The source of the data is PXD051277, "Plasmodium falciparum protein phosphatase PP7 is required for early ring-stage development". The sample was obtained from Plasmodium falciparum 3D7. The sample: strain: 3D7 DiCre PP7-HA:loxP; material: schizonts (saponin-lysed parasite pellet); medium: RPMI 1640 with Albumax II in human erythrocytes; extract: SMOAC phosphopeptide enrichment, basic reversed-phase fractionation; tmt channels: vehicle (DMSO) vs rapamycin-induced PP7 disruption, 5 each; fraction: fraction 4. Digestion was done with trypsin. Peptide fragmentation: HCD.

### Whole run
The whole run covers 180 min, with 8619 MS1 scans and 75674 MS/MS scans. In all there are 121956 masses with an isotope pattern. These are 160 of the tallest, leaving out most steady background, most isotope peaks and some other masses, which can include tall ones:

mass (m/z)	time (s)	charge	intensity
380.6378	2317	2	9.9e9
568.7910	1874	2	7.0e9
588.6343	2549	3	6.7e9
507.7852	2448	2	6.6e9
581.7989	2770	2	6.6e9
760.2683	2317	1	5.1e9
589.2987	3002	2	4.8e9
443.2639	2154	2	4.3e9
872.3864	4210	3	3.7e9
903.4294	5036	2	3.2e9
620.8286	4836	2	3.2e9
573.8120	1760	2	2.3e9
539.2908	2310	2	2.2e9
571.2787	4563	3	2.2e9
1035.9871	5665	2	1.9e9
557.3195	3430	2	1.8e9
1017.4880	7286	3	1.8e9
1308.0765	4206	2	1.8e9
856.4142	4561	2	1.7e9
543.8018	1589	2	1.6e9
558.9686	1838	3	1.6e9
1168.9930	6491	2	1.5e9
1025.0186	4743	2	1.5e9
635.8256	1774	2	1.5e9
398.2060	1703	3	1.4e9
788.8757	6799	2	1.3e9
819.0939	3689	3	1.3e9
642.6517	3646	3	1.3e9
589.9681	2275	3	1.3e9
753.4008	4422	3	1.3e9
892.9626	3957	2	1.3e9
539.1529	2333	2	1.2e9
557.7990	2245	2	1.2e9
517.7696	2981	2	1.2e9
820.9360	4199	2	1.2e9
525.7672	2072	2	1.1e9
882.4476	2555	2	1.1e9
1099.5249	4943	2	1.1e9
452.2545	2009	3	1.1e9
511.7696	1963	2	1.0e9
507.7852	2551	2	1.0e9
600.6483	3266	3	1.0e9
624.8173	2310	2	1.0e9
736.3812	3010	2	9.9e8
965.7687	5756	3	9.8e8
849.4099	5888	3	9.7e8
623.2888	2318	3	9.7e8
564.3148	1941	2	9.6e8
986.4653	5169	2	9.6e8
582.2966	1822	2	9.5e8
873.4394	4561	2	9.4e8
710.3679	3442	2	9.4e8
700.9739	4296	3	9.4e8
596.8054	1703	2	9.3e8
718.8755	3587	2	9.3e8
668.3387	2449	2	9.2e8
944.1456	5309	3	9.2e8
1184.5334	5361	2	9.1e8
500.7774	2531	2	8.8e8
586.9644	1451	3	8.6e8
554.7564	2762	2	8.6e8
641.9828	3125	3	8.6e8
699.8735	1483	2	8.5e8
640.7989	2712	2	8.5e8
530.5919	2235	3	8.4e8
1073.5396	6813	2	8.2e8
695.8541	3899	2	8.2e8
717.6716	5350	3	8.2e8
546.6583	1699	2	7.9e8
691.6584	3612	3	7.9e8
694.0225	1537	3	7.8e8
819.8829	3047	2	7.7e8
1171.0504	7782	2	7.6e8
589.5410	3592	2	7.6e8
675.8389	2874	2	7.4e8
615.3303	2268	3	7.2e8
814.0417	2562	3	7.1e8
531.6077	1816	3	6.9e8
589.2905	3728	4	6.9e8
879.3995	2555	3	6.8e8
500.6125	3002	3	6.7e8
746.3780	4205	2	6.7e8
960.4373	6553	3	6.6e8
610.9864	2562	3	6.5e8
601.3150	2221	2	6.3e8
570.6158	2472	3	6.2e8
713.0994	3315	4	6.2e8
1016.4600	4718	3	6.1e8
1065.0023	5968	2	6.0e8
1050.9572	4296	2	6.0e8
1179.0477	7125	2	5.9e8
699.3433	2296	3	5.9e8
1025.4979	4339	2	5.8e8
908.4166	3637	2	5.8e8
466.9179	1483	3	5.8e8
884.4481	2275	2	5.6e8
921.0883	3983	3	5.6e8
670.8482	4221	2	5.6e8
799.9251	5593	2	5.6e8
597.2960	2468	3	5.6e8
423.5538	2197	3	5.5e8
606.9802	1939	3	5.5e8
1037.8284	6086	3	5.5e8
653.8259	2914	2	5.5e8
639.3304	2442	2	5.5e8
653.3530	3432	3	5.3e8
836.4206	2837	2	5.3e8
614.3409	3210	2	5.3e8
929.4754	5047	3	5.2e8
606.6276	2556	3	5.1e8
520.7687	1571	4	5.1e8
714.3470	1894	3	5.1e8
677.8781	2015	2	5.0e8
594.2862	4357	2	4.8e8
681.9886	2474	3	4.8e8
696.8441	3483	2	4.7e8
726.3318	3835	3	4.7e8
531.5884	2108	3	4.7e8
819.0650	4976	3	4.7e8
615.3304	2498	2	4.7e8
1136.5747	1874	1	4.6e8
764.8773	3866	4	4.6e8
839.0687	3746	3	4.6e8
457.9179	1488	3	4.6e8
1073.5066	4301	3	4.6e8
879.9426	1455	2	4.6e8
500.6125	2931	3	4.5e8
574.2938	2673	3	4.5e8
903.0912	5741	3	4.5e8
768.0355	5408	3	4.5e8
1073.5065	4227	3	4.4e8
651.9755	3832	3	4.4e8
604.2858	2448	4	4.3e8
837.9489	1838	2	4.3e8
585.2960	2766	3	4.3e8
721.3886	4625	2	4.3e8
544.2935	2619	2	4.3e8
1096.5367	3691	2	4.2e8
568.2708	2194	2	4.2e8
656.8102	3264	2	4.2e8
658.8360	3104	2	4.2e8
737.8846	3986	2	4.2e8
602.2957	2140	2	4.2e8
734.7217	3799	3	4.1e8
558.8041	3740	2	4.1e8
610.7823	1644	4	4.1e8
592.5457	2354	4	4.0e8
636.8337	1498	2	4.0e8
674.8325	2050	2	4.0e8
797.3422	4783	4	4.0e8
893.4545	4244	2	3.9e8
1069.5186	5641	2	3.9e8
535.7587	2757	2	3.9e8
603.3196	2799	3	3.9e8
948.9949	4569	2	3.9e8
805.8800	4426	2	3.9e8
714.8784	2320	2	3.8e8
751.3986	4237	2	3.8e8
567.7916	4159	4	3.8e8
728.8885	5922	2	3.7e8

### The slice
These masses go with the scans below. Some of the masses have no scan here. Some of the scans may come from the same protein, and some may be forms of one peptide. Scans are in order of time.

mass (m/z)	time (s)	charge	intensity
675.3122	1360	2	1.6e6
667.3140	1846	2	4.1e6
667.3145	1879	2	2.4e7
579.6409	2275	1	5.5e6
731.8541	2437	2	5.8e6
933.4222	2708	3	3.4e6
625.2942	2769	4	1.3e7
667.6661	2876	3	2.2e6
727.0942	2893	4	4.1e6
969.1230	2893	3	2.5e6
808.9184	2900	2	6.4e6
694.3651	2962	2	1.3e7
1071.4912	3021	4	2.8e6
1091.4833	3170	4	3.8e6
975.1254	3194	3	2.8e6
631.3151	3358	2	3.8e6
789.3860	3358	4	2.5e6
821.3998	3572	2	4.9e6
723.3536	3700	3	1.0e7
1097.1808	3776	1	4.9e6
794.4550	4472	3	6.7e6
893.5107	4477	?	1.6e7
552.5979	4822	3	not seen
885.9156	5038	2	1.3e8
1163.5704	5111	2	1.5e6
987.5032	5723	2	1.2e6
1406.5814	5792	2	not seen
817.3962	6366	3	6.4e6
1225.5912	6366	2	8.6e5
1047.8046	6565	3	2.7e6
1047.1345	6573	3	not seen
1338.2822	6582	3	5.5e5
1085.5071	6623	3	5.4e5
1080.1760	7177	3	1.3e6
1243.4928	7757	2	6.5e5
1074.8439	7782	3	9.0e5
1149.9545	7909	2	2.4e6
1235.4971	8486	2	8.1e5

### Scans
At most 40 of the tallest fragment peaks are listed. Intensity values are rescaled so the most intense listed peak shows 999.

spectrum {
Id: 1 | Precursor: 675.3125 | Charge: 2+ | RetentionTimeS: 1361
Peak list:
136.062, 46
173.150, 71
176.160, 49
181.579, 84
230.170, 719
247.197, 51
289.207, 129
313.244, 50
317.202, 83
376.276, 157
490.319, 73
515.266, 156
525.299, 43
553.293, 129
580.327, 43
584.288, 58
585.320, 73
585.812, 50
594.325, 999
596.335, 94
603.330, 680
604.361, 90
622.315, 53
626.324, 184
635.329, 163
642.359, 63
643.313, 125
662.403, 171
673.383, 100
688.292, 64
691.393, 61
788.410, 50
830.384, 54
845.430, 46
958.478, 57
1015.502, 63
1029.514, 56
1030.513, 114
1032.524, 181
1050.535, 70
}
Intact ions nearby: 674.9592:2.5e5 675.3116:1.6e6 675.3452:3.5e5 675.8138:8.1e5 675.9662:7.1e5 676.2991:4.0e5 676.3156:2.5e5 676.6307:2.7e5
Hits:
1. [TMT6plex]-SM[Oxidation]DS[Phospho]NNK[TMT6plex] (highly likely, 95%)
2. [TMT6plex]-S[Phospho]M[Oxidation]DSNNK[TMT6plex] (less likely, 5%)
Positional isomers that this scan does not fully resolve.
Ions assigned, assuming the first: intact tag at 230.17, a1 at 289.21, b1 at 317.20, y1 at 376.28, y2 at 490.32, b3-CH4SO at 515.27, y3 at 604.36, p-H3PO4²⁺ at 626.32, p-CH4SO²⁺ at 643.31, y4-H3PO4 at 673.38, y5-H3PO4 at 788.41

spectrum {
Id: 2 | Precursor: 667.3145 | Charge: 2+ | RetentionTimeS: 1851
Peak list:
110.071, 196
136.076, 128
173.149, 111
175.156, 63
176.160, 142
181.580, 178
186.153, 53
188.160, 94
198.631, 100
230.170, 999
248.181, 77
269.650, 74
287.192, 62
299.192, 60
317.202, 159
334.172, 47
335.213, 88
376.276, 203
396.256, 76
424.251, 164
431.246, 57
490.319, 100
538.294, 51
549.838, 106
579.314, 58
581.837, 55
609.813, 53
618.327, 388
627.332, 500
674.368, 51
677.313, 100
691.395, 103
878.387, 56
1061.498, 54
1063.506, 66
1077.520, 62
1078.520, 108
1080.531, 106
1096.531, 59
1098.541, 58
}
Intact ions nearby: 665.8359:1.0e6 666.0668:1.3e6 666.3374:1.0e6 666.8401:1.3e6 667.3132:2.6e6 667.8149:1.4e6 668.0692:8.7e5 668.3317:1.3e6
Hits:
1. [TMT6plex]-S[Phospho]MDSNNK[TMT6plex] (more likely than not, 80%)
2. [TMT6plex]-SMDS[Phospho]NNK[TMT6plex] (less likely, 20%)
Positional isomers that this scan does not fully resolve.
Ions assigned, assuming the first: intact tag at 230.17, y1 at 376.28, y2 at 490.32, p-H3PO4²⁺ at 618.33, y4-NH3 at 674.37, y4 at 691.40

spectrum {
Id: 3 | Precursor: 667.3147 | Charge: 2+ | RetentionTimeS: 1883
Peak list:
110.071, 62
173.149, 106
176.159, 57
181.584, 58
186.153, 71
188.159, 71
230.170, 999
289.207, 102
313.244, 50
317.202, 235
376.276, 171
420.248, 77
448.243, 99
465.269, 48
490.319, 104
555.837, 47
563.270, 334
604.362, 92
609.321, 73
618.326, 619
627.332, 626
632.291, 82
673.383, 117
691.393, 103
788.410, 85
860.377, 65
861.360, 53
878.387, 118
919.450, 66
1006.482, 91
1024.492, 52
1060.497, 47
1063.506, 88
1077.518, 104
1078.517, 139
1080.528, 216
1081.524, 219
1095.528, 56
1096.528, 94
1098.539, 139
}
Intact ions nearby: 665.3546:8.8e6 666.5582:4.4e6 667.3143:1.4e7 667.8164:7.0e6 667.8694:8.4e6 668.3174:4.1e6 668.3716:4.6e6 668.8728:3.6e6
Relative to scan 1, the neutral mass is about 16.00 Da lighter. Shared peaks include that scan's b1, y1, y2 and y3.
Hits:
1. [TMT6plex]-SMDS[Phospho]NNK[TMT6plex] (almost certain, 99%)
Ions assigned: intact tag at 230.17, a1 at 289.21, b1 at 317.20, y1 at 376.28, a2 at 420.25, b2 at 448.24, y2 at 490.32, b3 at 563.27, y3 at 604.36, p-H3PO4²⁺ at 618.33, b4-H3PO4 at 632.29, y4-H3PO4 at 673.38, y5-H3PO4 at 788.41, b6-H3PO4 at 860.38, y6-H3PO4 at 919.45

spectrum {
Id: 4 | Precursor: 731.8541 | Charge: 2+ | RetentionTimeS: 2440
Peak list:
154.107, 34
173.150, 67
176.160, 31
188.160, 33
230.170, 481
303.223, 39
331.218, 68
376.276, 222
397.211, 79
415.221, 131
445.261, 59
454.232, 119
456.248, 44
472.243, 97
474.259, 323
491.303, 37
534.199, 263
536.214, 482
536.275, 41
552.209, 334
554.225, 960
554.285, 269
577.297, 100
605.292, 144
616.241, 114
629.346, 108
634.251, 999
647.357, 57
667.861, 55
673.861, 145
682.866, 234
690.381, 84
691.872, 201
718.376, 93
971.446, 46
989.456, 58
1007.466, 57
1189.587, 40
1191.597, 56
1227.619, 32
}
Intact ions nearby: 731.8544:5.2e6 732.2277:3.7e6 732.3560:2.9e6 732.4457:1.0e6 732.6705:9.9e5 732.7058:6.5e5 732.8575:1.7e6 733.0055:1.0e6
Hits:
1. [TMT6plex]-TNC[Carbamidomethyl]ISS[Phospho]DK[TMT6plex] (about even, 50%)
2. [TMT6plex]-TNC[Carbamidomethyl]IS[Phospho]SDK[TMT6plex] (about even, 45%)
Positional isomers that this scan does not fully resolve.
Ions assigned, assuming the first: intact tag at 230.17, a1 at 303.22, b1 at 331.22, y1 at 376.28, b2 at 445.26, y2 at 491.30, a3 at 577.30, b3 at 605.29, y4-H3PO4 at 647.36, p-H3PO4²⁺ at 682.87, a4 at 690.38, b4 at 718.38, b7-H3PO4 at 989.46

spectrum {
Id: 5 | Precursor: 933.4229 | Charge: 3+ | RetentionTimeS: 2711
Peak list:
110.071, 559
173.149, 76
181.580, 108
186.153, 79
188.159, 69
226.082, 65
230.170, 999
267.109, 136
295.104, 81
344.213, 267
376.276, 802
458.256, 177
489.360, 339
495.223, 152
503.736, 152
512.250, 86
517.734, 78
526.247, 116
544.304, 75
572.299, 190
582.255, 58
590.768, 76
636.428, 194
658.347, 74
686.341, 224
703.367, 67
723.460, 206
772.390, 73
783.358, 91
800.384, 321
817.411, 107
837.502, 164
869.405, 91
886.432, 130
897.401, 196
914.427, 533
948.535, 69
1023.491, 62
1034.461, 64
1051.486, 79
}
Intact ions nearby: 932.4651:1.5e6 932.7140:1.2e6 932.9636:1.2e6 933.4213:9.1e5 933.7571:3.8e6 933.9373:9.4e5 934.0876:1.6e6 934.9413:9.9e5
Hits:
1. [TMT6plex]-NNNNNNHES[Phospho]NEENQNSFIK[TMT6plex] (almost certain, 99%)
Ions assigned: immonium H at 110.07, intact tag at 230.17, internal HE at 267.11, b1 at 344.21, y1 at 376.28, b2 at 458.26, y2 at 489.36, b7-NH3²⁺ at 517.73, b7²⁺ at 526.25, a3 at 544.30, b3 at 572.30, b8-NH3²⁺ at 582.26, b8²⁺ at 590.77, y3 at 636.43, a4 at 658.35, b4 at 686.34, y4 at 723.46, a5 at 772.39, b5-NH3 at 783.36, b5 at 800.38, y5 at 837.50, a6 at 886.43, b6-NH3 at 897.40, b6 at 914.43, y6-NH3 at 948.54, a7 at 1023.49, b7-NH3 at 1034.46, b7 at 1051.49

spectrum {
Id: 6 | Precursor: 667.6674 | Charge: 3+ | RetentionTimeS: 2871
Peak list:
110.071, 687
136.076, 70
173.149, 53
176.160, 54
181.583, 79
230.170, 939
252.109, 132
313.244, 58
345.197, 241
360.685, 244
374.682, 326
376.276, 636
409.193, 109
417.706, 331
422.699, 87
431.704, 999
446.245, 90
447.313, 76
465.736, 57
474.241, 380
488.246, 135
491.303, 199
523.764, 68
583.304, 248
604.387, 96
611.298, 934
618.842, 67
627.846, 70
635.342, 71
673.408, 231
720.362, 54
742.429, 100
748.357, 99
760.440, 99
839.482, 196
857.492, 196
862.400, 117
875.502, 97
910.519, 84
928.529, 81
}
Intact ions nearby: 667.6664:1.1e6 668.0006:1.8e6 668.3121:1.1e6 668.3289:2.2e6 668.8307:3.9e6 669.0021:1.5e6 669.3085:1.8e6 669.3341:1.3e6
Hits:
1. [TMT6plex]-DEHHNIAPSS[Phospho]LDK[TMT6plex] (highly likely, 85%)
2. [TMT6plex]-DEHHNIAPS[Phospho]SLDK[TMT6plex] (less likely, 15%)
Positional isomers that this scan does not fully resolve.
Ions assigned, assuming the first: immonium H at 110.07, intact tag at 230.17, internal HN at 252.11, b1 at 345.20, b4²⁺ at 374.68, y1 at 376.28, b5-H2O²⁺ at 422.70, b5²⁺ at 431.70, a2 at 446.25, b2 at 474.24, b6²⁺ at 488.25, y2 at 491.30, b7²⁺ at 523.76, a3 at 583.30, y3 at 604.39, b3 at 611.30, y4-H3PO4 at 673.41, a4 at 720.36, b4 at 748.36, y5-H3PO4 at 760.44, y6-H3PO4 at 857.49, b5 at 862.40, y7-H3PO4 at 928.53

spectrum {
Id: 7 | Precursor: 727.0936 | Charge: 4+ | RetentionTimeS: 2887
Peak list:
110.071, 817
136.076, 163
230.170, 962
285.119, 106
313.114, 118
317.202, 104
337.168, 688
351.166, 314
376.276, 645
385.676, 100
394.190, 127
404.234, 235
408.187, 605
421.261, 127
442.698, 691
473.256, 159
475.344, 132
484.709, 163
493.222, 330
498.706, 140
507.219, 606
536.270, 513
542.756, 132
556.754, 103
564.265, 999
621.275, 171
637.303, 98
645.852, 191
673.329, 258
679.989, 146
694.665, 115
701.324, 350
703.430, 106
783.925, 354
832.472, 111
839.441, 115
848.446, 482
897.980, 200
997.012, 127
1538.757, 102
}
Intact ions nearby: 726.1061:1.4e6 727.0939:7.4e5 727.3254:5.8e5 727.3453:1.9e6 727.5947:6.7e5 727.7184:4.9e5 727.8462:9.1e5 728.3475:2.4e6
Hits:
1. [TMT6plex]-SSC[Carbamidomethyl]HNS[Phospho]EVEIYNSTRENNVK[TMT6plex] (almost certain, 99%)
Ions assigned: immonium H at 110.07, immonium Y at 136.08, intact tag at 230.17, b1 at 317.20, b4²⁺ at 351.17, y1 at 376.28, b2 at 404.23, b5²⁺ at 408.19, b6-H3PO4²⁺ at 442.70, y2 at 475.34, b7-H3PO4²⁺ at 507.22, a3 at 536.27, b8-H3PO4²⁺ at 556.75, b3 at 564.27, b9-H3PO4²⁺ at 621.28, y9²⁺ at 645.85, a4 at 673.33, b4 at 701.32, y4 at 703.43, y11²⁺ at 783.93, y5 at 832.47, y12-H2O²⁺ at 839.44, y12²⁺ at 848.45, y13²⁺ at 897.98, y15-H3PO4²⁺ at 997.01

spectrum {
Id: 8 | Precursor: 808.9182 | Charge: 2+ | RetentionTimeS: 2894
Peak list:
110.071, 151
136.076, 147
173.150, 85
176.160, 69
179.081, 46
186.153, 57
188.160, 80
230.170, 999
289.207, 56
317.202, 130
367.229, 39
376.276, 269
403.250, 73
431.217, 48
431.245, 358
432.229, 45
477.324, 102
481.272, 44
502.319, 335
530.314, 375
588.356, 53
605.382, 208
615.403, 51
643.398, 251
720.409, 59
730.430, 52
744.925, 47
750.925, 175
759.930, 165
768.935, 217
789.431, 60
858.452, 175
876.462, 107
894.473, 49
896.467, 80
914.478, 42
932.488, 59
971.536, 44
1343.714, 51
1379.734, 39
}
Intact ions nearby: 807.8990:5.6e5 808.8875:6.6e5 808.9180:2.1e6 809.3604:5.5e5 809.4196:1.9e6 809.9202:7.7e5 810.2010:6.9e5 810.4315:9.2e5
Hits:
1. [TMT6plex]-SNVISS[Phospho]DQTK[TMT6plex] (almost certain, 98%)
Ions assigned: intact tag at 230.17, a1 at 289.21, b1 at 317.20, y1 at 376.28, a2 at 403.25, b2 at 431.25, y2 at 477.32, a3 at 502.32, b3 at 530.31, y3-NH3 at 588.36, y3 at 605.38, a4 at 615.40, b4 at 643.40, y4 at 720.41, b5 at 730.43, p-H3PO4²⁺ at 759.93, y5-H3PO4 at 789.43, y6-H3PO4 at 876.46, b7-H3PO4 at 914.48

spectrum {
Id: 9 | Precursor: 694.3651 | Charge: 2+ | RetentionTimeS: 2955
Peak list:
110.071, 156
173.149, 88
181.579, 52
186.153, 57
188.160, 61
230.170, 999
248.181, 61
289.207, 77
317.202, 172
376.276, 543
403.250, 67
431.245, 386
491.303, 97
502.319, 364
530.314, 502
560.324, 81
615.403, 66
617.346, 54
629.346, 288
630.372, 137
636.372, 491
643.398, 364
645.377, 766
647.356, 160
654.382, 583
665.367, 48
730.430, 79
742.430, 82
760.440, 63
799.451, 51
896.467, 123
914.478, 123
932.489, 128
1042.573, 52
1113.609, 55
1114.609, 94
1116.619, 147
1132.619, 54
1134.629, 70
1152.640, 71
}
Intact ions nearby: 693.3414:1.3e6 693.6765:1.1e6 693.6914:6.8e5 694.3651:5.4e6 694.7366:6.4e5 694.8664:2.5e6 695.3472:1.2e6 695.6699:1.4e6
Hits:
1. [TMT6plex]-SNVISS[Phospho]DK[TMT6plex] (almost certain, 98%)
Ions assigned: intact tag at 230.17, a1 at 289.21, b1 at 317.20, y1 at 376.28, a2 at 403.25, b2 at 431.25, y2 at 491.30, a3 at 502.32, b3 at 530.31, y3-H3PO4 at 560.32, a4 at 615.40, b4 at 643.40, p-H3PO4²⁺ at 645.38, y4-H3PO4 at 647.36, b5 at 730.43, y5-H3PO4 at 760.44, b6-H3PO4 at 799.45, b7-H3PO4 at 914.48

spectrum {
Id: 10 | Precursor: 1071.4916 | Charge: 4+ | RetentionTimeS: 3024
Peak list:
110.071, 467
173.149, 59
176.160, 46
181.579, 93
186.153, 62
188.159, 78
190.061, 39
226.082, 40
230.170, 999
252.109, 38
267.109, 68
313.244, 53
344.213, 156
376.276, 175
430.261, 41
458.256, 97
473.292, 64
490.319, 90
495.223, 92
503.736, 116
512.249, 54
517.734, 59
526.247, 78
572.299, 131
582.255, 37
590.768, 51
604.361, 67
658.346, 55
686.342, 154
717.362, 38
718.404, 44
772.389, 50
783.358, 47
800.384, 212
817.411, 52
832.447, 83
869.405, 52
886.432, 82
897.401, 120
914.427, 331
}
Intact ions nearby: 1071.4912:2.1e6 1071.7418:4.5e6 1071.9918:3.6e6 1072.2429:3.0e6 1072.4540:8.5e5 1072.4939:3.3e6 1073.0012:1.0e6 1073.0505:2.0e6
Against scan 5, this peptide measures about 1484.69 Da heavier. The peaks in common include scan 5's b2, b3, b4, b5, b6, b7²⁺, b8²⁺ and y1.
Hits:
1. [TMT6plex]-NNNNNNHESNEENQNSFIK[TMT6plex]DEDNYDNNNNK[TMT6plex] (highly likely, 90%)
Ions assigned: immonium H at 110.07, intact tag at 230.17, internal NH at 252.11, internal HE at 267.11, b1 at 344.21, y1 at 376.28, a2 at 430.26, b2 at 458.26, y2-NH3 at 473.29, y2 at 490.32, b7-NH3²⁺ at 517.73, b7²⁺ at 526.25, b3 at 572.30, b8-NH3²⁺ at 582.26, b8²⁺ at 590.77, y3 at 604.36, a4 at 658.35, b4 at 686.34, internal K[TMT6plex]DED at 717.36, y4 at 718.40, a5 at 772.39, b5-NH3 at 783.36, b5 at 800.38, y5 at 832.45, a6 at 886.43, b6-NH3 at 897.40, b6 at 914.43

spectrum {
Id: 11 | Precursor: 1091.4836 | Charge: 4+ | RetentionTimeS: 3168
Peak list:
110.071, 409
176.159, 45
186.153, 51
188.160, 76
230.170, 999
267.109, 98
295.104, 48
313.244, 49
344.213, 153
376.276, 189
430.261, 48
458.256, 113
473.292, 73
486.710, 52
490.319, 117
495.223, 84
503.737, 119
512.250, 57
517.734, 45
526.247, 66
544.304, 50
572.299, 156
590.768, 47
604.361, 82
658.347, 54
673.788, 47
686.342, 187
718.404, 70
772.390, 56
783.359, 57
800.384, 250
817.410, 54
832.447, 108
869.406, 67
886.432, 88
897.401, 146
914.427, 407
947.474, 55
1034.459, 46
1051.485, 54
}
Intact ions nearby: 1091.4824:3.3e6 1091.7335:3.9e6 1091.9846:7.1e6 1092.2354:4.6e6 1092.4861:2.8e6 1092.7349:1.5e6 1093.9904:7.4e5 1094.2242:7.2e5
Hits:
1. [TMT6plex]-NNNNNNHES[Phospho]NEENQNSFIK[TMT6plex]DEDNYDNNNNK[TMT6plex] (about even, 50%)
2. [TMT6plex]-NNNNNNHESNEENQNS[Phospho]FIK[TMT6plex]DEDNYDNNNNK[TMT6plex] (less likely, 30%)
3. [TMT6plex]-NNNNNNHESNEENQNSFIK[TMT6plex]DEDNY[Phospho]DNNNNK[TMT6plex] (less likely, 10%)
Positional isomers that this scan does not fully resolve.
Ions assigned, assuming the first: immonium H at 110.07, intact tag at 230.17, internal HE at 267.11, b1 at 344.21, y1 at 376.28, a2 at 430.26, b2 at 458.26, y2-NH3 at 473.29, y2 at 490.32, b7-NH3²⁺ at 517.73, b7²⁺ at 526.25, a3 at 544.30, b3 at 572.30, b8²⁺ at 590.77, y3 at 604.36, a4 at 658.35, b4 at 686.34, y4 at 718.40, a5 at 772.39, b5-NH3 at 783.36, b5 at 800.38, y5 at 832.45, a6 at 886.43, b6-NH3 at 897.40, b6 at 914.43, y6 at 947.47, b7-NH3 at 1034.46, b7 at 1051.49

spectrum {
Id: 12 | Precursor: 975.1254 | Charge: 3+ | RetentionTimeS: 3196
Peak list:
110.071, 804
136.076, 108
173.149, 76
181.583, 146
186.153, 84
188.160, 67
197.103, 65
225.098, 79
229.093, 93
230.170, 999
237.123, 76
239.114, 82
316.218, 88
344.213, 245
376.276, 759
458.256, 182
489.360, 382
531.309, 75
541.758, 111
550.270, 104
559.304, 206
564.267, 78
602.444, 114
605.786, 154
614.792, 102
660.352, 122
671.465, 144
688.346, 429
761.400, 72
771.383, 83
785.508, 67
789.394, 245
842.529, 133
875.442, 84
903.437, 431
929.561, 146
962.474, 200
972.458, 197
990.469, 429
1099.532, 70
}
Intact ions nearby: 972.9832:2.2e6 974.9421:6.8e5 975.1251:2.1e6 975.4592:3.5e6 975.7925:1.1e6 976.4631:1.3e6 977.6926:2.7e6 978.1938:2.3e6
Hits:
1. [TMT6plex]-NNTETNSHTYNNNYSGNS[Phospho]IIK[TMT6plex] (almost certain, 99%)
Ions assigned: immonium H at 110.07, immonium Y at 136.08, internal SH-CO at 197.10, internal SH at 225.10, internal NN at 229.09, intact tag at 230.17, internal HT at 239.11, a1 at 316.22, b1 at 344.21, y1 at 376.28, b2 at 458.26, y2 at 489.36, a3 at 531.31, b3 at 559.30, b8²⁺ at 564.27, y3 at 602.44, b9-H2O²⁺ at 605.79, b9²⁺ at 614.79, a4 at 660.35, y4-H3PO4 at 671.47, b4 at 688.35, a5 at 761.40, b5-H2O at 771.38, y5-H3PO4 at 785.51, b5 at 789.39, y6-H3PO4 at 842.53, a6 at 875.44, b6 at 903.44, y7-H3PO4 at 929.56, a7 at 962.47, b7-H2O at 972.46, b7 at 990.47

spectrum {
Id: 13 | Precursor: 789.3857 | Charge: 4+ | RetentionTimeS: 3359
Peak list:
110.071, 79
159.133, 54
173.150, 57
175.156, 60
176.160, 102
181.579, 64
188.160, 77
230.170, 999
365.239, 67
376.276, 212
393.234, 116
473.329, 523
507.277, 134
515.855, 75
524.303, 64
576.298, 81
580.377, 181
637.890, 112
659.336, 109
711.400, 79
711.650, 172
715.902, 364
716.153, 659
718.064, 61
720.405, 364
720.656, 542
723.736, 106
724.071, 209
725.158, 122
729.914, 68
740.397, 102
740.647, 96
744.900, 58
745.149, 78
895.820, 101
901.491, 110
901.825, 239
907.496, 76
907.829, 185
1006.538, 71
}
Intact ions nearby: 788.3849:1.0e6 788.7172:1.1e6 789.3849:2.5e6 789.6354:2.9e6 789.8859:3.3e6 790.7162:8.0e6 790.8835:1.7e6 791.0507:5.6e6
Hits: not identified

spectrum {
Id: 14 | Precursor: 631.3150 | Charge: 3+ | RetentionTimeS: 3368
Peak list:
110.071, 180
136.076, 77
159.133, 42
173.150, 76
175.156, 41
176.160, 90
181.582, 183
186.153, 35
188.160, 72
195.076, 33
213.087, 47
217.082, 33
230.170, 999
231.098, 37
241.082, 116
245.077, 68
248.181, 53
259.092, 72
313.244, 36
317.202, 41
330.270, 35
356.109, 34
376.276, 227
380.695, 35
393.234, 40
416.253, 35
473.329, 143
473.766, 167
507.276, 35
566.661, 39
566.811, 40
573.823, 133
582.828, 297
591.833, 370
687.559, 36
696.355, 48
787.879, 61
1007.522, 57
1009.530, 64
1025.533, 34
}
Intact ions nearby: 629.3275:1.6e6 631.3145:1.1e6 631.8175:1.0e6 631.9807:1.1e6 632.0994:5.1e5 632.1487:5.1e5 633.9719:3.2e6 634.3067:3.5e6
Hits: no peptide assigned

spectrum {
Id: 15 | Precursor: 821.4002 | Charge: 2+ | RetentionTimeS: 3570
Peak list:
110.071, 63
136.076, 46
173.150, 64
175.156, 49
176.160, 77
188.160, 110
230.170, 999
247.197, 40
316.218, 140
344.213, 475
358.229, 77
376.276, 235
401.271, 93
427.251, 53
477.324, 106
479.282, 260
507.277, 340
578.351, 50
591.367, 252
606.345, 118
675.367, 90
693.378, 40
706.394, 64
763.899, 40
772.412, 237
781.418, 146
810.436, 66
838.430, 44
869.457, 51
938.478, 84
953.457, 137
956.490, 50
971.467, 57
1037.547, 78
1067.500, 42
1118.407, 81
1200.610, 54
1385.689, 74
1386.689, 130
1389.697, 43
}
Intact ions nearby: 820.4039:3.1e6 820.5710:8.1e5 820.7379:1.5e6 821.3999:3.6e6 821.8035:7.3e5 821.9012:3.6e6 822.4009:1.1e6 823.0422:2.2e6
Hits:
1. [TMT6plex]-NYVS[Phospho]YDNTK[TMT6plex] (almost certain, 99%)
Ions assigned: immonium Y at 136.08, intact tag at 230.17, a1 at 316.22, b1 at 344.21, y1 at 376.28, y2 at 477.32, a2 at 479.28, b2 at 507.28, a3 at 578.35, y3 at 591.37, b3 at 606.35, b4-H3PO4 at 675.37, y4 at 706.39, p-H3PO4²⁺ at 772.41, b5-H3PO4 at 838.43, y5 at 869.46, y6-H3PO4 at 938.48, b6-H3PO4 at 953.46, y7-H3PO4 at 1037.55, b7-H3PO4 at 1067.50, y8-H3PO4 at 1200.61

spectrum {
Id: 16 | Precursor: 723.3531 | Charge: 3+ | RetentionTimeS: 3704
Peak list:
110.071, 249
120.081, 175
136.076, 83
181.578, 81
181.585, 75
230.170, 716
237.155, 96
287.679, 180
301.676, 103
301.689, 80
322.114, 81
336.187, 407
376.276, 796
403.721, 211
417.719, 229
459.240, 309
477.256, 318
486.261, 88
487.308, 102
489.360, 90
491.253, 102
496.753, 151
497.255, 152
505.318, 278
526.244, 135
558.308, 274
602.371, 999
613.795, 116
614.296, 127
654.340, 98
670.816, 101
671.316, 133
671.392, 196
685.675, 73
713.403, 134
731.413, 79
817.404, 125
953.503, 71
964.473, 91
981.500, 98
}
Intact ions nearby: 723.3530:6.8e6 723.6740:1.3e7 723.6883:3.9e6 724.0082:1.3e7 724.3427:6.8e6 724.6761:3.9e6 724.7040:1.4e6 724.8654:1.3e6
Hits:
1. [TMT6plex]-NDVIHS[Phospho]DVENSC[Carbamidomethyl]IK[TMT6plex] (highly likely, 90%)
Ions assigned: immonium H at 110.07, intact tag at 230.17, y1 at 376.28, b2 at 459.24, y2 at 489.36, b7-H3PO4²⁺ at 496.75, b7-H3PO4²⁺ iso1 at 497.26, b3 at 558.31, b4 at 671.39

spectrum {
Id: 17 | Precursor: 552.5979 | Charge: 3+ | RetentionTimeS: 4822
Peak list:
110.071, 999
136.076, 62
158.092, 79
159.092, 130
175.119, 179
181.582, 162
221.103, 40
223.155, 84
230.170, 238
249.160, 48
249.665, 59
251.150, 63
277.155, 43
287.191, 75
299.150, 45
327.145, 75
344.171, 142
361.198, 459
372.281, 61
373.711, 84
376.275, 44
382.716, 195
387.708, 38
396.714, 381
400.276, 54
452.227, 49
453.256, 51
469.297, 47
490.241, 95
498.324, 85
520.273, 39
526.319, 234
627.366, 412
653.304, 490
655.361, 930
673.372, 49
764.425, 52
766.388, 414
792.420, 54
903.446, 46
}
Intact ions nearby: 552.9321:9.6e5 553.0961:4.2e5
Hits:
1. [TMT6plex]-GIS[Phospho]GEHLYEWR (almost certain, 99%)
Ions assigned: immonium H at 110.07, immonium Y at 136.08, y1-NH3 at 158.09, immonium W at 159.09, y1 at 175.12, internal HL-CO at 223.16, intact tag at 230.17, internal LY-CO at 249.16, internal HL at 251.15, internal LY at 277.16, b1 at 287.19, y2-NH3 at 344.17, y2 at 361.20, a2 at 372.28, b6-H3PO4²⁺ at 396.71, b2 at 400.28, y6²⁺ at 452.23, b7-H3PO4²⁺ at 453.26, b3-H3PO4 at 469.30, y3 at 490.24, b4-H3PO4 at 526.32, y4 at 653.30, b5-H3PO4 at 655.36, y5 at 766.39, b6-H3PO4 at 792.42, y6 at 903.45

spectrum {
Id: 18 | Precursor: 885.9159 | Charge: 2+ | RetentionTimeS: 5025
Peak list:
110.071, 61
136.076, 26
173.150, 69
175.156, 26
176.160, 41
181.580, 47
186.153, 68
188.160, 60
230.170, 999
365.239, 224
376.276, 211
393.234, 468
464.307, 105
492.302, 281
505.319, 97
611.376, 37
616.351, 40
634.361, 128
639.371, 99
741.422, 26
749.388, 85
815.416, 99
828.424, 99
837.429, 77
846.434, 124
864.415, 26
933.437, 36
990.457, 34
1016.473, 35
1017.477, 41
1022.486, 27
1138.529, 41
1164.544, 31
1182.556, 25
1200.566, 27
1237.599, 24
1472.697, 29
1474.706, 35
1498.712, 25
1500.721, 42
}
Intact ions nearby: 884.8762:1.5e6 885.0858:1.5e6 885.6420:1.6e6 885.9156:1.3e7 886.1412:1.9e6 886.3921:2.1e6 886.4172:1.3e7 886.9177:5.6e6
Hits:
1. [TMT6plex]-YVFTS[Phospho]DDEEK[TMT6plex] (more likely than not, 75%)
2. [TMT6plex]-YVFT[Phospho]SDDEEK[TMT6plex] (less likely, 20%)
Positional isomers that this scan does not fully resolve.
Ions assigned, assuming the first: immonium Y at 136.08, intact tag at 230.17, a1 at 365.24, y1 at 376.28, b1 at 393.23, a2 at 464.31, b2 at 492.30, y2 at 505.32, a3 at 611.38, y3-H2O at 616.35, y3 at 634.36, b3 at 639.37, y4 at 749.39, y5 at 864.42, y6-H3PO4 at 933.44

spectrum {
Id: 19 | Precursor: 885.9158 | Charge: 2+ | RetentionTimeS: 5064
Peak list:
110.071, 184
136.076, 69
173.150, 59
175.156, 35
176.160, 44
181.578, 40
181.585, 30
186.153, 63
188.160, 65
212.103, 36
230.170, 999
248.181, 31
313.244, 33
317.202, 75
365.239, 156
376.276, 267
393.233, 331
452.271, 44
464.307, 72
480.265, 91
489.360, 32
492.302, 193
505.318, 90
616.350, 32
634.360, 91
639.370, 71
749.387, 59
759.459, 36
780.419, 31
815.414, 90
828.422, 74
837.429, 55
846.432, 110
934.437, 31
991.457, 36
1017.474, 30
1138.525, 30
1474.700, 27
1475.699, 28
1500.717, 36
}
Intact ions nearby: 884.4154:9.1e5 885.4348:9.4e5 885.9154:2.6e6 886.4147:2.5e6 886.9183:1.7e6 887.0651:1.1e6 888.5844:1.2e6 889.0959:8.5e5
Hits:
1. [TMT6plex]-YVFTS[Phospho]DDEEK[TMT6plex] (about even, 60%)
2. [TMT6plex]-YVFT[Phospho]SDDEEK[TMT6plex] (about even, 40%)
Positional isomers that this scan does not fully resolve.
Ions assigned, assuming the first: immonium Y at 136.08, intact tag at 230.17, a1 at 365.24, y1 at 376.28, b1 at 393.23, a2 at 464.31, b2 at 492.30, y2 at 505.32, y3-H2O at 616.35, y3 at 634.36, b3 at 639.37, y4 at 749.39

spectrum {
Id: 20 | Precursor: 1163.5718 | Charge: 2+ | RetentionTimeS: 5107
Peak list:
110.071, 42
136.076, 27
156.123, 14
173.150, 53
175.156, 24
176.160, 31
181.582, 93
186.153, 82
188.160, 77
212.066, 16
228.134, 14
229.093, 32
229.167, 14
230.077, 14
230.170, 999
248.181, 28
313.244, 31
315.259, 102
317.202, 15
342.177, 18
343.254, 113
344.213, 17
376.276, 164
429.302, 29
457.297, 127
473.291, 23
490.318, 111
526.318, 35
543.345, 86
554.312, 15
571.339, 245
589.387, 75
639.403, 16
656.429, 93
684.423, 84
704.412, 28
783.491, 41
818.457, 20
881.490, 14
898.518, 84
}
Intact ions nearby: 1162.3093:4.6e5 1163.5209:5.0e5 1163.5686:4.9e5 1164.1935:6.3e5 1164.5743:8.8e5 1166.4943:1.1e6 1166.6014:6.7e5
Hits:
1. [TMT6plex]-LNNIVDES[Phospho]GEQNDVNK[TMT6plex] (almost certain, 99%)
Ions assigned: internal NI at 228.13, internal NN at 229.09, internal ND at 230.08, intact tag at 230.17, a1 at 315.26, internal NNI at 342.18, b1 at 343.25, y1 at 376.28, a2 at 429.30, b2 at 457.30, y2-NH3 at 473.29, y2 at 490.32, a3 at 543.35, b3-NH3 at 554.31, b3 at 571.34, y3 at 589.39, a4 at 656.43, b4 at 684.42, y4 at 704.41, b5 at 783.49, y5 at 818.46, b6-NH3 at 881.49, b6 at 898.52

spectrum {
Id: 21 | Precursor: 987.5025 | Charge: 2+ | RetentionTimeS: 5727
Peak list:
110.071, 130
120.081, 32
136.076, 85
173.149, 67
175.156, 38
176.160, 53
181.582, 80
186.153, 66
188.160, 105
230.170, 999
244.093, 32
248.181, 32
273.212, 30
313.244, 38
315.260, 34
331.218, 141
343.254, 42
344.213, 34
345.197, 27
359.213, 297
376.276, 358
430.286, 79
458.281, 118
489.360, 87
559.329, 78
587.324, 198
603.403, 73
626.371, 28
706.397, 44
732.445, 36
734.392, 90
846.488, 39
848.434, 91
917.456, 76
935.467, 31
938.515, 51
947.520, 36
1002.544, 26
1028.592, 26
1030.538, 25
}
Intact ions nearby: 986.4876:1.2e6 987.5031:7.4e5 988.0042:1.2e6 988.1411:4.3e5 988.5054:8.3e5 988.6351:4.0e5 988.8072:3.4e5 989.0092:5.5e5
Hits:
1. [TMT6plex]-EVEFNS[Phospho]LNENIK[TMT6plex] (almost certain, 99%)
Ions assigned: immonium F at 120.08, intact tag at 230.17, internal NE at 244.09, a1 at 331.22, b1 at 359.21, y1 at 376.28, a2 at 430.29, b2 at 458.28, y2 at 489.36, a3 at 559.33, b3 at 587.32, y3 at 603.40, a4 at 706.40, y4 at 732.45, b4 at 734.39, y5 at 846.49, b5 at 848.43, b6-H3PO4 at 917.46, p-H3PO4²⁺ at 938.52, y7-H3PO4 at 1028.59, b7-H3PO4 at 1030.54

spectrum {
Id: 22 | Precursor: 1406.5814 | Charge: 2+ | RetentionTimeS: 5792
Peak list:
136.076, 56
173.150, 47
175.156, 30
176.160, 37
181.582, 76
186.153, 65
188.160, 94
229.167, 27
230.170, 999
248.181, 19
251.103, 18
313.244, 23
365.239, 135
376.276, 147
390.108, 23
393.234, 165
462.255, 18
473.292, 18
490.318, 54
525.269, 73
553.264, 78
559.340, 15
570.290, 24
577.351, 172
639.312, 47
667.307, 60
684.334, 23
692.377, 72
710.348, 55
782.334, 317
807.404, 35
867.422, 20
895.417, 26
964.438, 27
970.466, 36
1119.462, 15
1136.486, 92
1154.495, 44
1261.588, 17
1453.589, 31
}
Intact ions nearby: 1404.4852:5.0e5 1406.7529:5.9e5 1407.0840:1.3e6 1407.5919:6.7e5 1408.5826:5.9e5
Hits:
1. [TMT6plex]-YC[Carbamidomethyl]NDLS[Phospho]GDMADYQYDDSNK[TMT6plex] (almost certain, 98%)
Ions assigned: immonium Y at 136.08, intact tag at 230.17, a1 at 365.24, y1 at 376.28, internal C[Carbamidomethyl]ND at 390.11, b1 at 393.23, y2-NH3 at 473.29, y2 at 490.32, a2 at 525.27, b2 at 553.26, y3-H2O at 559.34, y3 at 577.35, a3 at 639.31, b3 at 667.31, y4 at 692.38, b4 at 782.33, y5 at 807.40, a5 at 867.42, b5 at 895.42, b6-H3PO4 at 964.44, y6 at 970.47, b8-H3PO4 at 1136.49, y8 at 1261.59, b11-H3PO4 at 1453.59

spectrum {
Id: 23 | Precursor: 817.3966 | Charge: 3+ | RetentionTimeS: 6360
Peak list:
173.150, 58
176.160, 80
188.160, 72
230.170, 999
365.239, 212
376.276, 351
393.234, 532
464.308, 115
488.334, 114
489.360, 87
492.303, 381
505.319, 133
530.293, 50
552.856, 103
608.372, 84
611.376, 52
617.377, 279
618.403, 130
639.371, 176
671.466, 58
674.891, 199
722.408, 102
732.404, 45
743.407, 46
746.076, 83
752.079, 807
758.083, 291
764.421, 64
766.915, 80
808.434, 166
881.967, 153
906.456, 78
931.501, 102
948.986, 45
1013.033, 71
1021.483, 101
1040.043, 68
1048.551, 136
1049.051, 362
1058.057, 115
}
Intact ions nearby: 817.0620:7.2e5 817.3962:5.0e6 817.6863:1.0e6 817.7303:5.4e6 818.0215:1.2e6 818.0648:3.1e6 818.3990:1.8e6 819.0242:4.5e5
Hits:
1. [TMT6plex]-YVFT[Phospho]S[Phospho]DDEEK[TMT6plex]LEK[TMT6plex] (almost certain, 99%)
Ions assigned: intact tag at 230.17, a1 at 365.24, y1 at 376.28, b1 at 393.23, a2 at 464.31, y4²⁺ at 488.33, b2 at 492.30, y2 at 505.32, y5²⁺ at 552.86, y6-H2O²⁺ at 608.37, a3 at 611.38, y6²⁺ at 617.38, y3 at 618.40, b3 at 639.37, y7²⁺ at 674.89, b4-H3PO4 at 722.41, y8²⁺ at 732.40, y9-H3PO4²⁺ at 766.92

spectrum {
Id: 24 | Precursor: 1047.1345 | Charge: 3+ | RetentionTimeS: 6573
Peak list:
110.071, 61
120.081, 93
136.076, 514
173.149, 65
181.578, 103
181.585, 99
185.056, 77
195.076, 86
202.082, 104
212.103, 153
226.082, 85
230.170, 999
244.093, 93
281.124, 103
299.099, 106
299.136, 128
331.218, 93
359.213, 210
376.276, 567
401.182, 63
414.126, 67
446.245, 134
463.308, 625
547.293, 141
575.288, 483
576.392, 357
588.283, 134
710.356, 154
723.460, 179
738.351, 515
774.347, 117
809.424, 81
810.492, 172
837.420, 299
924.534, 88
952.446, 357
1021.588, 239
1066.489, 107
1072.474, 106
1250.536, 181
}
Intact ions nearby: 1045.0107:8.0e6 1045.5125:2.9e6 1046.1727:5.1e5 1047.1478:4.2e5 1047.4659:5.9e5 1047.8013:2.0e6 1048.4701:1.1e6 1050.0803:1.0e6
Hits:
1. [TMT6plex]-ESEYVDNS[Phospho]DYYSNENPNSFLSK[TMT6plex] (more likely than not, 65%)
2. [TMT6plex]-ESEYVDNSDYYS[Phospho]NENPNSFLSK[TMT6plex] (less likely, 20%)
3. [TMT6plex]-ESEYVDNSDYY[Phospho]SNENPNSFLSK[TMT6plex] (less likely, 10%)
4. [TMT6plex]-ESEYVDNSDY[Phospho]YSNENPNSFLSK[TMT6plex] (less likely, 5%)
Positional isomers that this scan does not fully resolve.
Ions assigned, assuming the first: immonium F at 120.08, immonium Y at 136.08, internal SN at 202.08, internal NP at 212.10, internal NE-H2O at 226.08, intact tag at 230.17, internal NE at 244.09, internal PNS-H2O at 281.12, internal PNS at 299.14, a1 at 331.22, b1 at 359.21, y1 at 376.28, b2 at 446.25, y2 at 463.31, a3 at 547.29, b3 at 575.29, y3 at 576.39, a4 at 710.36, y4 at 723.46, b4 at 738.35, a5 at 809.42, y5 at 810.49, b5 at 837.42, y6 at 924.53, b6 at 952.45, y7 at 1021.59, b7 at 1066.49, b9-H3PO4 at 1250.54

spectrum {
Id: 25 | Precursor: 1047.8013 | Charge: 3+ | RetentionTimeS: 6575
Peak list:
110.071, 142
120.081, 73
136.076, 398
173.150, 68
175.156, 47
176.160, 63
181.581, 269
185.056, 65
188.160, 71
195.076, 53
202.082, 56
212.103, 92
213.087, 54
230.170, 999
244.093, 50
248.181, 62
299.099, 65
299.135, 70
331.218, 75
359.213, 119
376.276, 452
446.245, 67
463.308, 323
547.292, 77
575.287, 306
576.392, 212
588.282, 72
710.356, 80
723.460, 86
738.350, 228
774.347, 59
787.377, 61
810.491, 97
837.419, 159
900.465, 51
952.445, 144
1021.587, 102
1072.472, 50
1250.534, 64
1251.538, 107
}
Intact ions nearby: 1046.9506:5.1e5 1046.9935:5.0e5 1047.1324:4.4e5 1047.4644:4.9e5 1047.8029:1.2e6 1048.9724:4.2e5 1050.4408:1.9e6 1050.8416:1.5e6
Hits:
1. [TMT6plex]-ESEYVDNS[Phospho]DYYSNENPNSFLSK[TMT6plex] selected as M+2 (about even, 50%)
2. [TMT6plex]-ESEYVDNSDYYS[Phospho]NENPNSFLSK[TMT6plex] selected as M+2 (less likely, 20%)
3. [TMT6plex]-ESEYVDNSDYY[Phospho]SNENPNSFLSK[TMT6plex] selected as M+2 (less likely, 15%)
4. [TMT6plex]-ESEYVDNSDY[Phospho]YSNENPNSFLSK[TMT6plex] selected as M+2 (less likely, 15%)
Positional isomers that this scan does not fully resolve.
Ions assigned, assuming the first: immonium F at 120.08, immonium Y at 136.08, internal SN at 202.08, internal NP at 212.10, intact tag at 230.17, internal NE at 244.09, internal PNS at 299.14, a1 at 331.22, b1 at 359.21, y1 at 376.28, b2 at 446.25, y2 at 463.31, a3 at 547.29, b3 at 575.29, y3 at 576.39, a4 at 710.36, y4 at 723.46, b4 at 738.35, y5 at 810.49, b5 at 837.42, b6 at 952.45, y7 at 1021.59, b9-H3PO4 at 1250.53, b9-H3PO4 iso1 at 1251.54

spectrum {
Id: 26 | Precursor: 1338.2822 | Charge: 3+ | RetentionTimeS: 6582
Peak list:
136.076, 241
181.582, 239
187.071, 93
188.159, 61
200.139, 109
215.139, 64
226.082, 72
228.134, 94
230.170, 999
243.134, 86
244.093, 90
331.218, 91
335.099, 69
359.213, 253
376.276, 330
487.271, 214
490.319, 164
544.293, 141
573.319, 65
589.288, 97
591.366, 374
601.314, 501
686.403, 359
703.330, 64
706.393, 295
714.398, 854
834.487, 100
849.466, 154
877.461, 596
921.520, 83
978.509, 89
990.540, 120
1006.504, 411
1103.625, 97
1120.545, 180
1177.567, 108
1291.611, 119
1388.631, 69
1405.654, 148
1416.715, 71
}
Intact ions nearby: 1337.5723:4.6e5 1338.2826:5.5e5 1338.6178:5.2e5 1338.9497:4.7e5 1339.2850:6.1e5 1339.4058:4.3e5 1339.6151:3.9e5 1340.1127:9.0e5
Hits: unidentified

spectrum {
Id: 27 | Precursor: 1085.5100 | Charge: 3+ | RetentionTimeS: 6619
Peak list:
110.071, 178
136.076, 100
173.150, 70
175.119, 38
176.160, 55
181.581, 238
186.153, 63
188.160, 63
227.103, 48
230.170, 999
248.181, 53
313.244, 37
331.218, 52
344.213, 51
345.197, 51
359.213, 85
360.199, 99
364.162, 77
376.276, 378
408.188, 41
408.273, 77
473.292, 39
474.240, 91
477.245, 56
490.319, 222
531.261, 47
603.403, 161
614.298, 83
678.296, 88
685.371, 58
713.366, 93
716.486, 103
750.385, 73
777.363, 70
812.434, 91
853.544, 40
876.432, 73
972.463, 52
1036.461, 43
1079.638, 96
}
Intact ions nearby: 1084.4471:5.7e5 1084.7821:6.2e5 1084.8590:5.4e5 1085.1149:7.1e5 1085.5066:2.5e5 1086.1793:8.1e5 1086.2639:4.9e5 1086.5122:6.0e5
Hits:
1. [TMT6plex]-EDGM[Oxidation]VVC[Carbamidomethyl]PEM[Oxidation]S[Phospho]EEDILPEHLINK[TMT6plex] (almost certain, 99%)
Ions assigned: immonium H at 110.07, intact tag at 230.17, a1 at 331.22, b1 at 359.21, internal PEH at 364.16, y1 at 376.28, y2-NH3 at 473.29, b2 at 474.24, internal LPEH at 477.25, y2 at 490.32, b3 at 531.26, y3 at 603.40, b4-CH4SO at 614.30, b4 at 678.30, b5-CH4SO at 713.37, y4 at 716.49, b5 at 777.36, b6-CH4SO at 812.43, y5 at 853.54, b6 at 876.43, b7-CH4SO at 972.46, b7 at 1036.46, y7 at 1079.64

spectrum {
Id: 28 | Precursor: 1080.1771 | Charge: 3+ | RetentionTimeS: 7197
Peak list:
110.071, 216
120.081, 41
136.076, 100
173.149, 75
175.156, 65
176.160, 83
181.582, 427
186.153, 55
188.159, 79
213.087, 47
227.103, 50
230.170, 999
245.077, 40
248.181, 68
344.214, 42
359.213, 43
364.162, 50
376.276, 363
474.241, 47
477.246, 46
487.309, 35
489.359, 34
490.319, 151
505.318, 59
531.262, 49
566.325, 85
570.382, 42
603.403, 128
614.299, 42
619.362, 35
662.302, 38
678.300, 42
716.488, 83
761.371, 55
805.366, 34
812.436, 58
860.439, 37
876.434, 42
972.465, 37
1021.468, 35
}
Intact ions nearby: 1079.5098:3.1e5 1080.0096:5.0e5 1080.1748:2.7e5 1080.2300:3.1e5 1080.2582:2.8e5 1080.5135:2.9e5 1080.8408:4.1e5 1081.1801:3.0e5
Relative to scan 27, the neutral mass is about 16.00 Da lighter. The peaks in common include scan 27's b1, b2, b3, y1, y2, y3 and y4. Shifted by that mass: scan 27's b4 to 662.30, b5 to 761.37, b6 to 860.44.
Hits:
1. [TMT6plex]-EDGMVVC[Carbamidomethyl]PEM[Oxidation]S[Phospho]EEDILPEHLINK[TMT6plex] (more likely than not, 75%)
2. [TMT6plex]-EDGM[Oxidation]VVC[Carbamidomethyl]PEMS[Phospho]EEDILPEHLINK[TMT6plex] (less likely, 15%)
Positional isomers that this scan does not fully resolve.
Ions assigned, assuming the first: immonium H at 110.07, intact tag at 230.17, b1 at 359.21, internal PEH at 364.16, y1 at 376.28, b2 at 474.24, internal LPEH at 477.25, y2 at 490.32, b3 at 531.26, y3 at 603.40, b4 at 662.30, y4 at 716.49, b5 at 761.37, b6 at 860.44

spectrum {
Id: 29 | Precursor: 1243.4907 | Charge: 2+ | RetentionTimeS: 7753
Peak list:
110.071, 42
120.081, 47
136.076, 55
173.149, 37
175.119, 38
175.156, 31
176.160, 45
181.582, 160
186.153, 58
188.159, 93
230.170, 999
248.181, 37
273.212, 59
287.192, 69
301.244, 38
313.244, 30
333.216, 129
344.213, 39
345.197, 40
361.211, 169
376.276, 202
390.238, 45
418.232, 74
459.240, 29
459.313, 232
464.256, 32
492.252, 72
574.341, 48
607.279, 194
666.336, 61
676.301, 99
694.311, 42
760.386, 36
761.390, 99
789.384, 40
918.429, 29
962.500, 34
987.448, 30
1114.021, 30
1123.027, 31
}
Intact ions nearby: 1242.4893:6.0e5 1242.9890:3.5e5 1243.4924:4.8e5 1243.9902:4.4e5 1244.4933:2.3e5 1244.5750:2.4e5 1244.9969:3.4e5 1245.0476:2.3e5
Hits:
1. [TMT6plex]-MMDS[Phospho]LES[Phospho]YDC[Carbamidomethyl]NLDM[Oxidation]K[TMT6plex] (less likely, 35%)
2. [TMT6plex]-MMDSLES[Phospho]Y[Phospho]DC[Carbamidomethyl]NLDM[Oxidation]K[TMT6plex] (less likely, 30%)
3. [TMT6plex]-MMDS[Phospho]LESY[Phospho]DC[Carbamidomethyl]NLDM[Oxidation]K[TMT6plex] (less likely, 30%)
Positional isomers that this scan does not fully resolve.
Ions assigned, assuming the first: immonium Y at 136.08, intact tag at 230.17, a1 at 333.22, b1 at 361.21, y1 at 376.28, y2-CH4SO at 459.31, a2 at 464.26, b2 at 492.25, y3-CH4SO at 574.34, b3 at 607.28, b4-H3PO4 at 676.30, b5-H3PO4 at 789.38, b6-H3PO4 at 918.43

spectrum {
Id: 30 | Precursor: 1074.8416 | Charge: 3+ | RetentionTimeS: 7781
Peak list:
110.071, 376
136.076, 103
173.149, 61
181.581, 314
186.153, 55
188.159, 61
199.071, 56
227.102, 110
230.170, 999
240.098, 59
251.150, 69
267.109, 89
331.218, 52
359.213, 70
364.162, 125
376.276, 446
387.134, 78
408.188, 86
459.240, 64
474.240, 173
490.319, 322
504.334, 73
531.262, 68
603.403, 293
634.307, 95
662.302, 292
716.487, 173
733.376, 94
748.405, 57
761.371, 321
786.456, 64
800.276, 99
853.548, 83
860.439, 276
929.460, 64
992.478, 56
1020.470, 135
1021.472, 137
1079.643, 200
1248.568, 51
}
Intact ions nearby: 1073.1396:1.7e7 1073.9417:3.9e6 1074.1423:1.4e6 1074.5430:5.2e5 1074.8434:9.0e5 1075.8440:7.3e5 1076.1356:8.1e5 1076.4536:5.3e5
Against scan 27, the neutral mass is about 32.01 Da lighter. Recurring here: that scan's b2, b3, y1, y2, y3, y4, y5 and y7.
Hits:
1. [TMT6plex]-EDGMVVC[Carbamidomethyl]PEMS[Phospho]EEDILPEHLINK[TMT6plex] (almost certain, 99%)
Ions assigned: immonium H at 110.07, internal PE at 227.10, intact tag at 230.17, internal HL at 251.15, internal EH at 267.11, a1 at 331.22, b1 at 359.21, internal PEH at 364.16, y1 at 376.28, internal C[Carbamidomethyl]PE at 387.13, b2 at 474.24, y2 at 490.32, b3 at 531.26, y3 at 603.40, a4 at 634.31, b4 at 662.30, y4 at 716.49, a5 at 733.38, b5 at 761.37, y5 at 853.55, b6 at 860.44, a7 at 992.48, b7 at 1020.47, b7 iso1 at 1021.47, y7 at 1079.64

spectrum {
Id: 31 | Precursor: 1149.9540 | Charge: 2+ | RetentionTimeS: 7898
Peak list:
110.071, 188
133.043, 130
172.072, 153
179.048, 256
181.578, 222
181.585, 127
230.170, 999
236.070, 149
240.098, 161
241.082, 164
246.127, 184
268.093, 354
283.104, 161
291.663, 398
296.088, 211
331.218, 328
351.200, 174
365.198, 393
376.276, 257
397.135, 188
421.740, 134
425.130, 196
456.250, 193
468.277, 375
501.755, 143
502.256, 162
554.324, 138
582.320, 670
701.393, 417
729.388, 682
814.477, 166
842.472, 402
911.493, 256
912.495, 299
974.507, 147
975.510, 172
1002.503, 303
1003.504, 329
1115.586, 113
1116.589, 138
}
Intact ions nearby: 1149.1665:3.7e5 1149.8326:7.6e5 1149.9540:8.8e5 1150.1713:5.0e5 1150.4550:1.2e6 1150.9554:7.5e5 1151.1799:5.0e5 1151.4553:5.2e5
Hits:
1. [TMT6plex]-THNFIC[Carbamidomethyl]IIS[Phospho]S[Phospho]EEENGC[Carbamidomethyl] (almost certain, 99%)
Ions assigned: immonium H at 110.07, immonium C(cam) at 133.04, y1 at 179.05, intact tag at 230.17, y2 at 236.07, b1 at 331.22, b2 at 468.28, a3 at 554.32, b3 at 582.32, a4 at 701.39, b4 at 729.39, a5 at 814.48, b5 at 842.47, a6 at 974.51, a6 iso1 at 975.51, b6 at 1002.50, b6 iso1 at 1003.50, b7 at 1115.59, b7 iso1 at 1116.59

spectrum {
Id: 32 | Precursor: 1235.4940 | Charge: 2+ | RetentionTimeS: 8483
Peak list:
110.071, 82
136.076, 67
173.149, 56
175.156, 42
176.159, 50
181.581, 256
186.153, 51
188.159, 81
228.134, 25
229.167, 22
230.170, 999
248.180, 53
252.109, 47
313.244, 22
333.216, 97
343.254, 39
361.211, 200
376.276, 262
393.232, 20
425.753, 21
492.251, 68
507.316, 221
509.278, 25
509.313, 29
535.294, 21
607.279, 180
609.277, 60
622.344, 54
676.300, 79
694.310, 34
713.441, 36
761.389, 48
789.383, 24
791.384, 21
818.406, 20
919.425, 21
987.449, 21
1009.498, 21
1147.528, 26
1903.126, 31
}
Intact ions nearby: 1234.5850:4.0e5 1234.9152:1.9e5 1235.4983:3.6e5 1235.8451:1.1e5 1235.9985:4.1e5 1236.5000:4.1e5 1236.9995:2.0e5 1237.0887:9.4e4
Hits:
1. [TMT6plex]-MMDSLES[Phospho]Y[Phospho]DC[Carbamidomethyl]NLDMK[TMT6plex] (more likely than not, 65%)
2. [TMT6plex]-MMDS[Phospho]LES[Phospho]YDC[Carbamidomethyl]NLDMK[TMT6plex] (less likely, 25%)
3. [TMT6plex]-MMDS[Phospho]LESY[Phospho]DC[Carbamidomethyl]NLDMK[TMT6plex] (less likely, 10%)
Positional isomers that this scan does not fully resolve.
Ions assigned, assuming the first: immonium Y at 136.08, intact tag at 230.17, a1 at 333.22, b1 at 361.21, y1 at 376.28, b2 at 492.25, y2 at 507.32, b3 at 607.28, y3 at 622.34, b4-H2O at 676.30, b4 at 694.31, b5-H2O at 789.38, y6 at 1009.50

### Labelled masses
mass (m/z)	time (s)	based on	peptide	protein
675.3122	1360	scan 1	[TMT6plex]-SM[Oxidation]DS[Phospho]NNK[TMT6plex] (site uncertain)	Uncharacterized protein (Q8IKZ0)
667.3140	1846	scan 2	[TMT6plex]-S[Phospho]MDSNNK[TMT6plex] (site uncertain)	Uncharacterized protein (Q8IKZ0)
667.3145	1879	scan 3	[TMT6plex]-SMDS[Phospho]NNK[TMT6plex]	Uncharacterized protein (Q8IKZ0)
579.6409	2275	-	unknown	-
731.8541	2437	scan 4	[TMT6plex]-TNC[Carbamidomethyl]ISS[Phospho]DK[TMT6plex] (site uncertain)	Uncharacterized protein (Q8I5T8)
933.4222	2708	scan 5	[TMT6plex]-NNNNNNHES[Phospho]NEENQNSFIK[TMT6plex]	Uncharacterized protein (Q8IKZ0)
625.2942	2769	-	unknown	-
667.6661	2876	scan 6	[TMT6plex]-DEHHNIAPSS[Phospho]LDK[TMT6plex] (site uncertain)	Uncharacterized protein (Q8I5T8)
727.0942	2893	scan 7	[TMT6plex]-SSC[Carbamidomethyl]HNS[Phospho]EVEIYNSTRENNVK[TMT6plex]	Uncharacterized protein (Q8I5T8)
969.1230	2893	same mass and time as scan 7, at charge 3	[TMT6plex]-SSC[Carbamidomethyl]HNS[Phospho]EVEIYNSTRENNVK[TMT6plex]	Uncharacterized protein (Q8I5T8)
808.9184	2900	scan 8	[TMT6plex]-SNVISS[Phospho]DQTK[TMT6plex]	Uncharacterized protein (Q8I5T8)
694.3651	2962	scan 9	[TMT6plex]-SNVISS[Phospho]DK[TMT6plex]	Uncharacterized protein (Q8I5T8)
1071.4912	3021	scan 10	[TMT6plex]-NNNNNNHESNEENQNSFIK[TMT6plex]DEDNYDNNNNK[TMT6plex]	Uncharacterized protein (Q8IKZ0)
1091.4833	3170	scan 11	[TMT6plex]-NNNNNNHES[Phospho]NEENQNSFIK[TMT6plex]DEDNYDNNNNK[TMT6plex] (site uncertain)	Uncharacterized protein (Q8IKZ0)
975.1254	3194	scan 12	[TMT6plex]-NNTETNSHTYNNNYSGNS[Phospho]IIK[TMT6plex]	Uncharacterized protein (Q8IKZ0)
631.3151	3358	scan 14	unknown	-
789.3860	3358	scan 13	unknown	-
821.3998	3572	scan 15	[TMT6plex]-NYVS[Phospho]YDNTK[TMT6plex]	Uncharacterized protein (Q8I5T8)
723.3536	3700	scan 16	[TMT6plex]-NDVIHS[Phospho]DVENSC[Carbamidomethyl]IK[TMT6plex]	Uncharacterized protein (O97236)
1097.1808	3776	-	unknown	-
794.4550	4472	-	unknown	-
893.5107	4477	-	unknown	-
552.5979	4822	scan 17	[TMT6plex]-GIS[Phospho]GEHLYEWR	Uncharacterized protein (O97236)
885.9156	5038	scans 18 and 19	[TMT6plex]-YVFTS[Phospho]DDEEK[TMT6plex] (site uncertain)	Uncharacterized protein (Q8IKZ0)
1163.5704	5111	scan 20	[TMT6plex]-LNNIVDES[Phospho]GEQNDVNK[TMT6plex]	Uncharacterized protein (O97236)
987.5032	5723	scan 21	[TMT6plex]-EVEFNS[Phospho]LNENIK[TMT6plex]	Uncharacterized protein (Q8IKZ0)
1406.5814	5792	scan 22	[TMT6plex]-YC[Carbamidomethyl]NDLS[Phospho]GDMADYQYDDSNK[TMT6plex]	Uncharacterized protein (Q8IKZ0)
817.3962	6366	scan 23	[TMT6plex]-YVFT[Phospho]S[Phospho]DDEEK[TMT6plex]LEK[TMT6plex]	Uncharacterized protein (Q8IKZ0)
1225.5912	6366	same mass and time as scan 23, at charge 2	[TMT6plex]-YVFT[Phospho]S[Phospho]DDEEK[TMT6plex]LEK[TMT6plex]	Uncharacterized protein (Q8IKZ0)
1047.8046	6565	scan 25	[TMT6plex]-ESEYVDNS[Phospho]DYYSNENPNSFLSK[TMT6plex] selected as M+2 (site uncertain)	Uncharacterized protein (Q8I5T8)
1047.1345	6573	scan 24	[TMT6plex]-ESEYVDNS[Phospho]DYYSNENPNSFLSK[TMT6plex] (site uncertain)	Uncharacterized protein (Q8I5T8)
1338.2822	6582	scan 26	unknown	-
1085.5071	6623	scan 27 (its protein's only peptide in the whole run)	[TMT6plex]-EDGM[Oxidation]VVC[Carbamidomethyl]PEM[Oxidation]S[Phospho]EEDILPEHLINK[TMT6plex]	Protein SOC2, putative (Q8I5E3) (rests on one peptide)
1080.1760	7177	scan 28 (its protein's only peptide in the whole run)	[TMT6plex]-EDGMVVC[Carbamidomethyl]PEM[Oxidation]S[Phospho]EEDILPEHLINK[TMT6plex] (site uncertain)	Protein SOC2, putative (Q8I5E3) (rests on one peptide)
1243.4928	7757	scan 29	[TMT6plex]-MMDS[Phospho]LES[Phospho]YDC[Carbamidomethyl]NLDM[Oxidation]K[TMT6plex] (site uncertain)	Uncharacterized protein (Q8I5T8)
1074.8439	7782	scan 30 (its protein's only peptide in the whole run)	[TMT6plex]-EDGMVVC[Carbamidomethyl]PEMS[Phospho]EEDILPEHLINK[TMT6plex]	Protein SOC2, putative (Q8I5E3) (rests on one peptide)
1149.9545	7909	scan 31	[TMT6plex]-THNFIC[Carbamidomethyl]IIS[Phospho]S[Phospho]EEENGC[Carbamidomethyl]	Uncharacterized protein (Q8IKZ0)
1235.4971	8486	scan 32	[TMT6plex]-MMDSLES[Phospho]Y[Phospho]DC[Carbamidomethyl]NLDMK[TMT6plex] (site uncertain)	Uncharacterized protein (Q8I5T8)

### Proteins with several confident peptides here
- Scans 1, 2, 3, 5, 10, 11, 12, 18, 19, 21, 22, 23 and 31: 9 peptides of Uncharacterized protein (PF3D7_1448300, Q8IKZ0). These scans cover residues 42-53, 505-517, 874-924, 1034-1052, 1616-1622 and 1626-1641 of its 1641 residues.
- Scans 4, 6, 7, 8, 9, 15, 24, 25, 29 and 32: 8 peptides of Uncharacterized protein (PF3D7_1211200, Q8I5T8). These scans cover residues 409-421, 438-468, 517-531, 944-959, 968-977 and 985-1004 of its 1831 residues.
- Scans 16, 17 and 20: 3 peptides of Uncharacterized protein (PF3D7_0305100, O97236). These scans cover residues 1116-1131, 1244-1257 and 2480-2490 of its 3978 residues.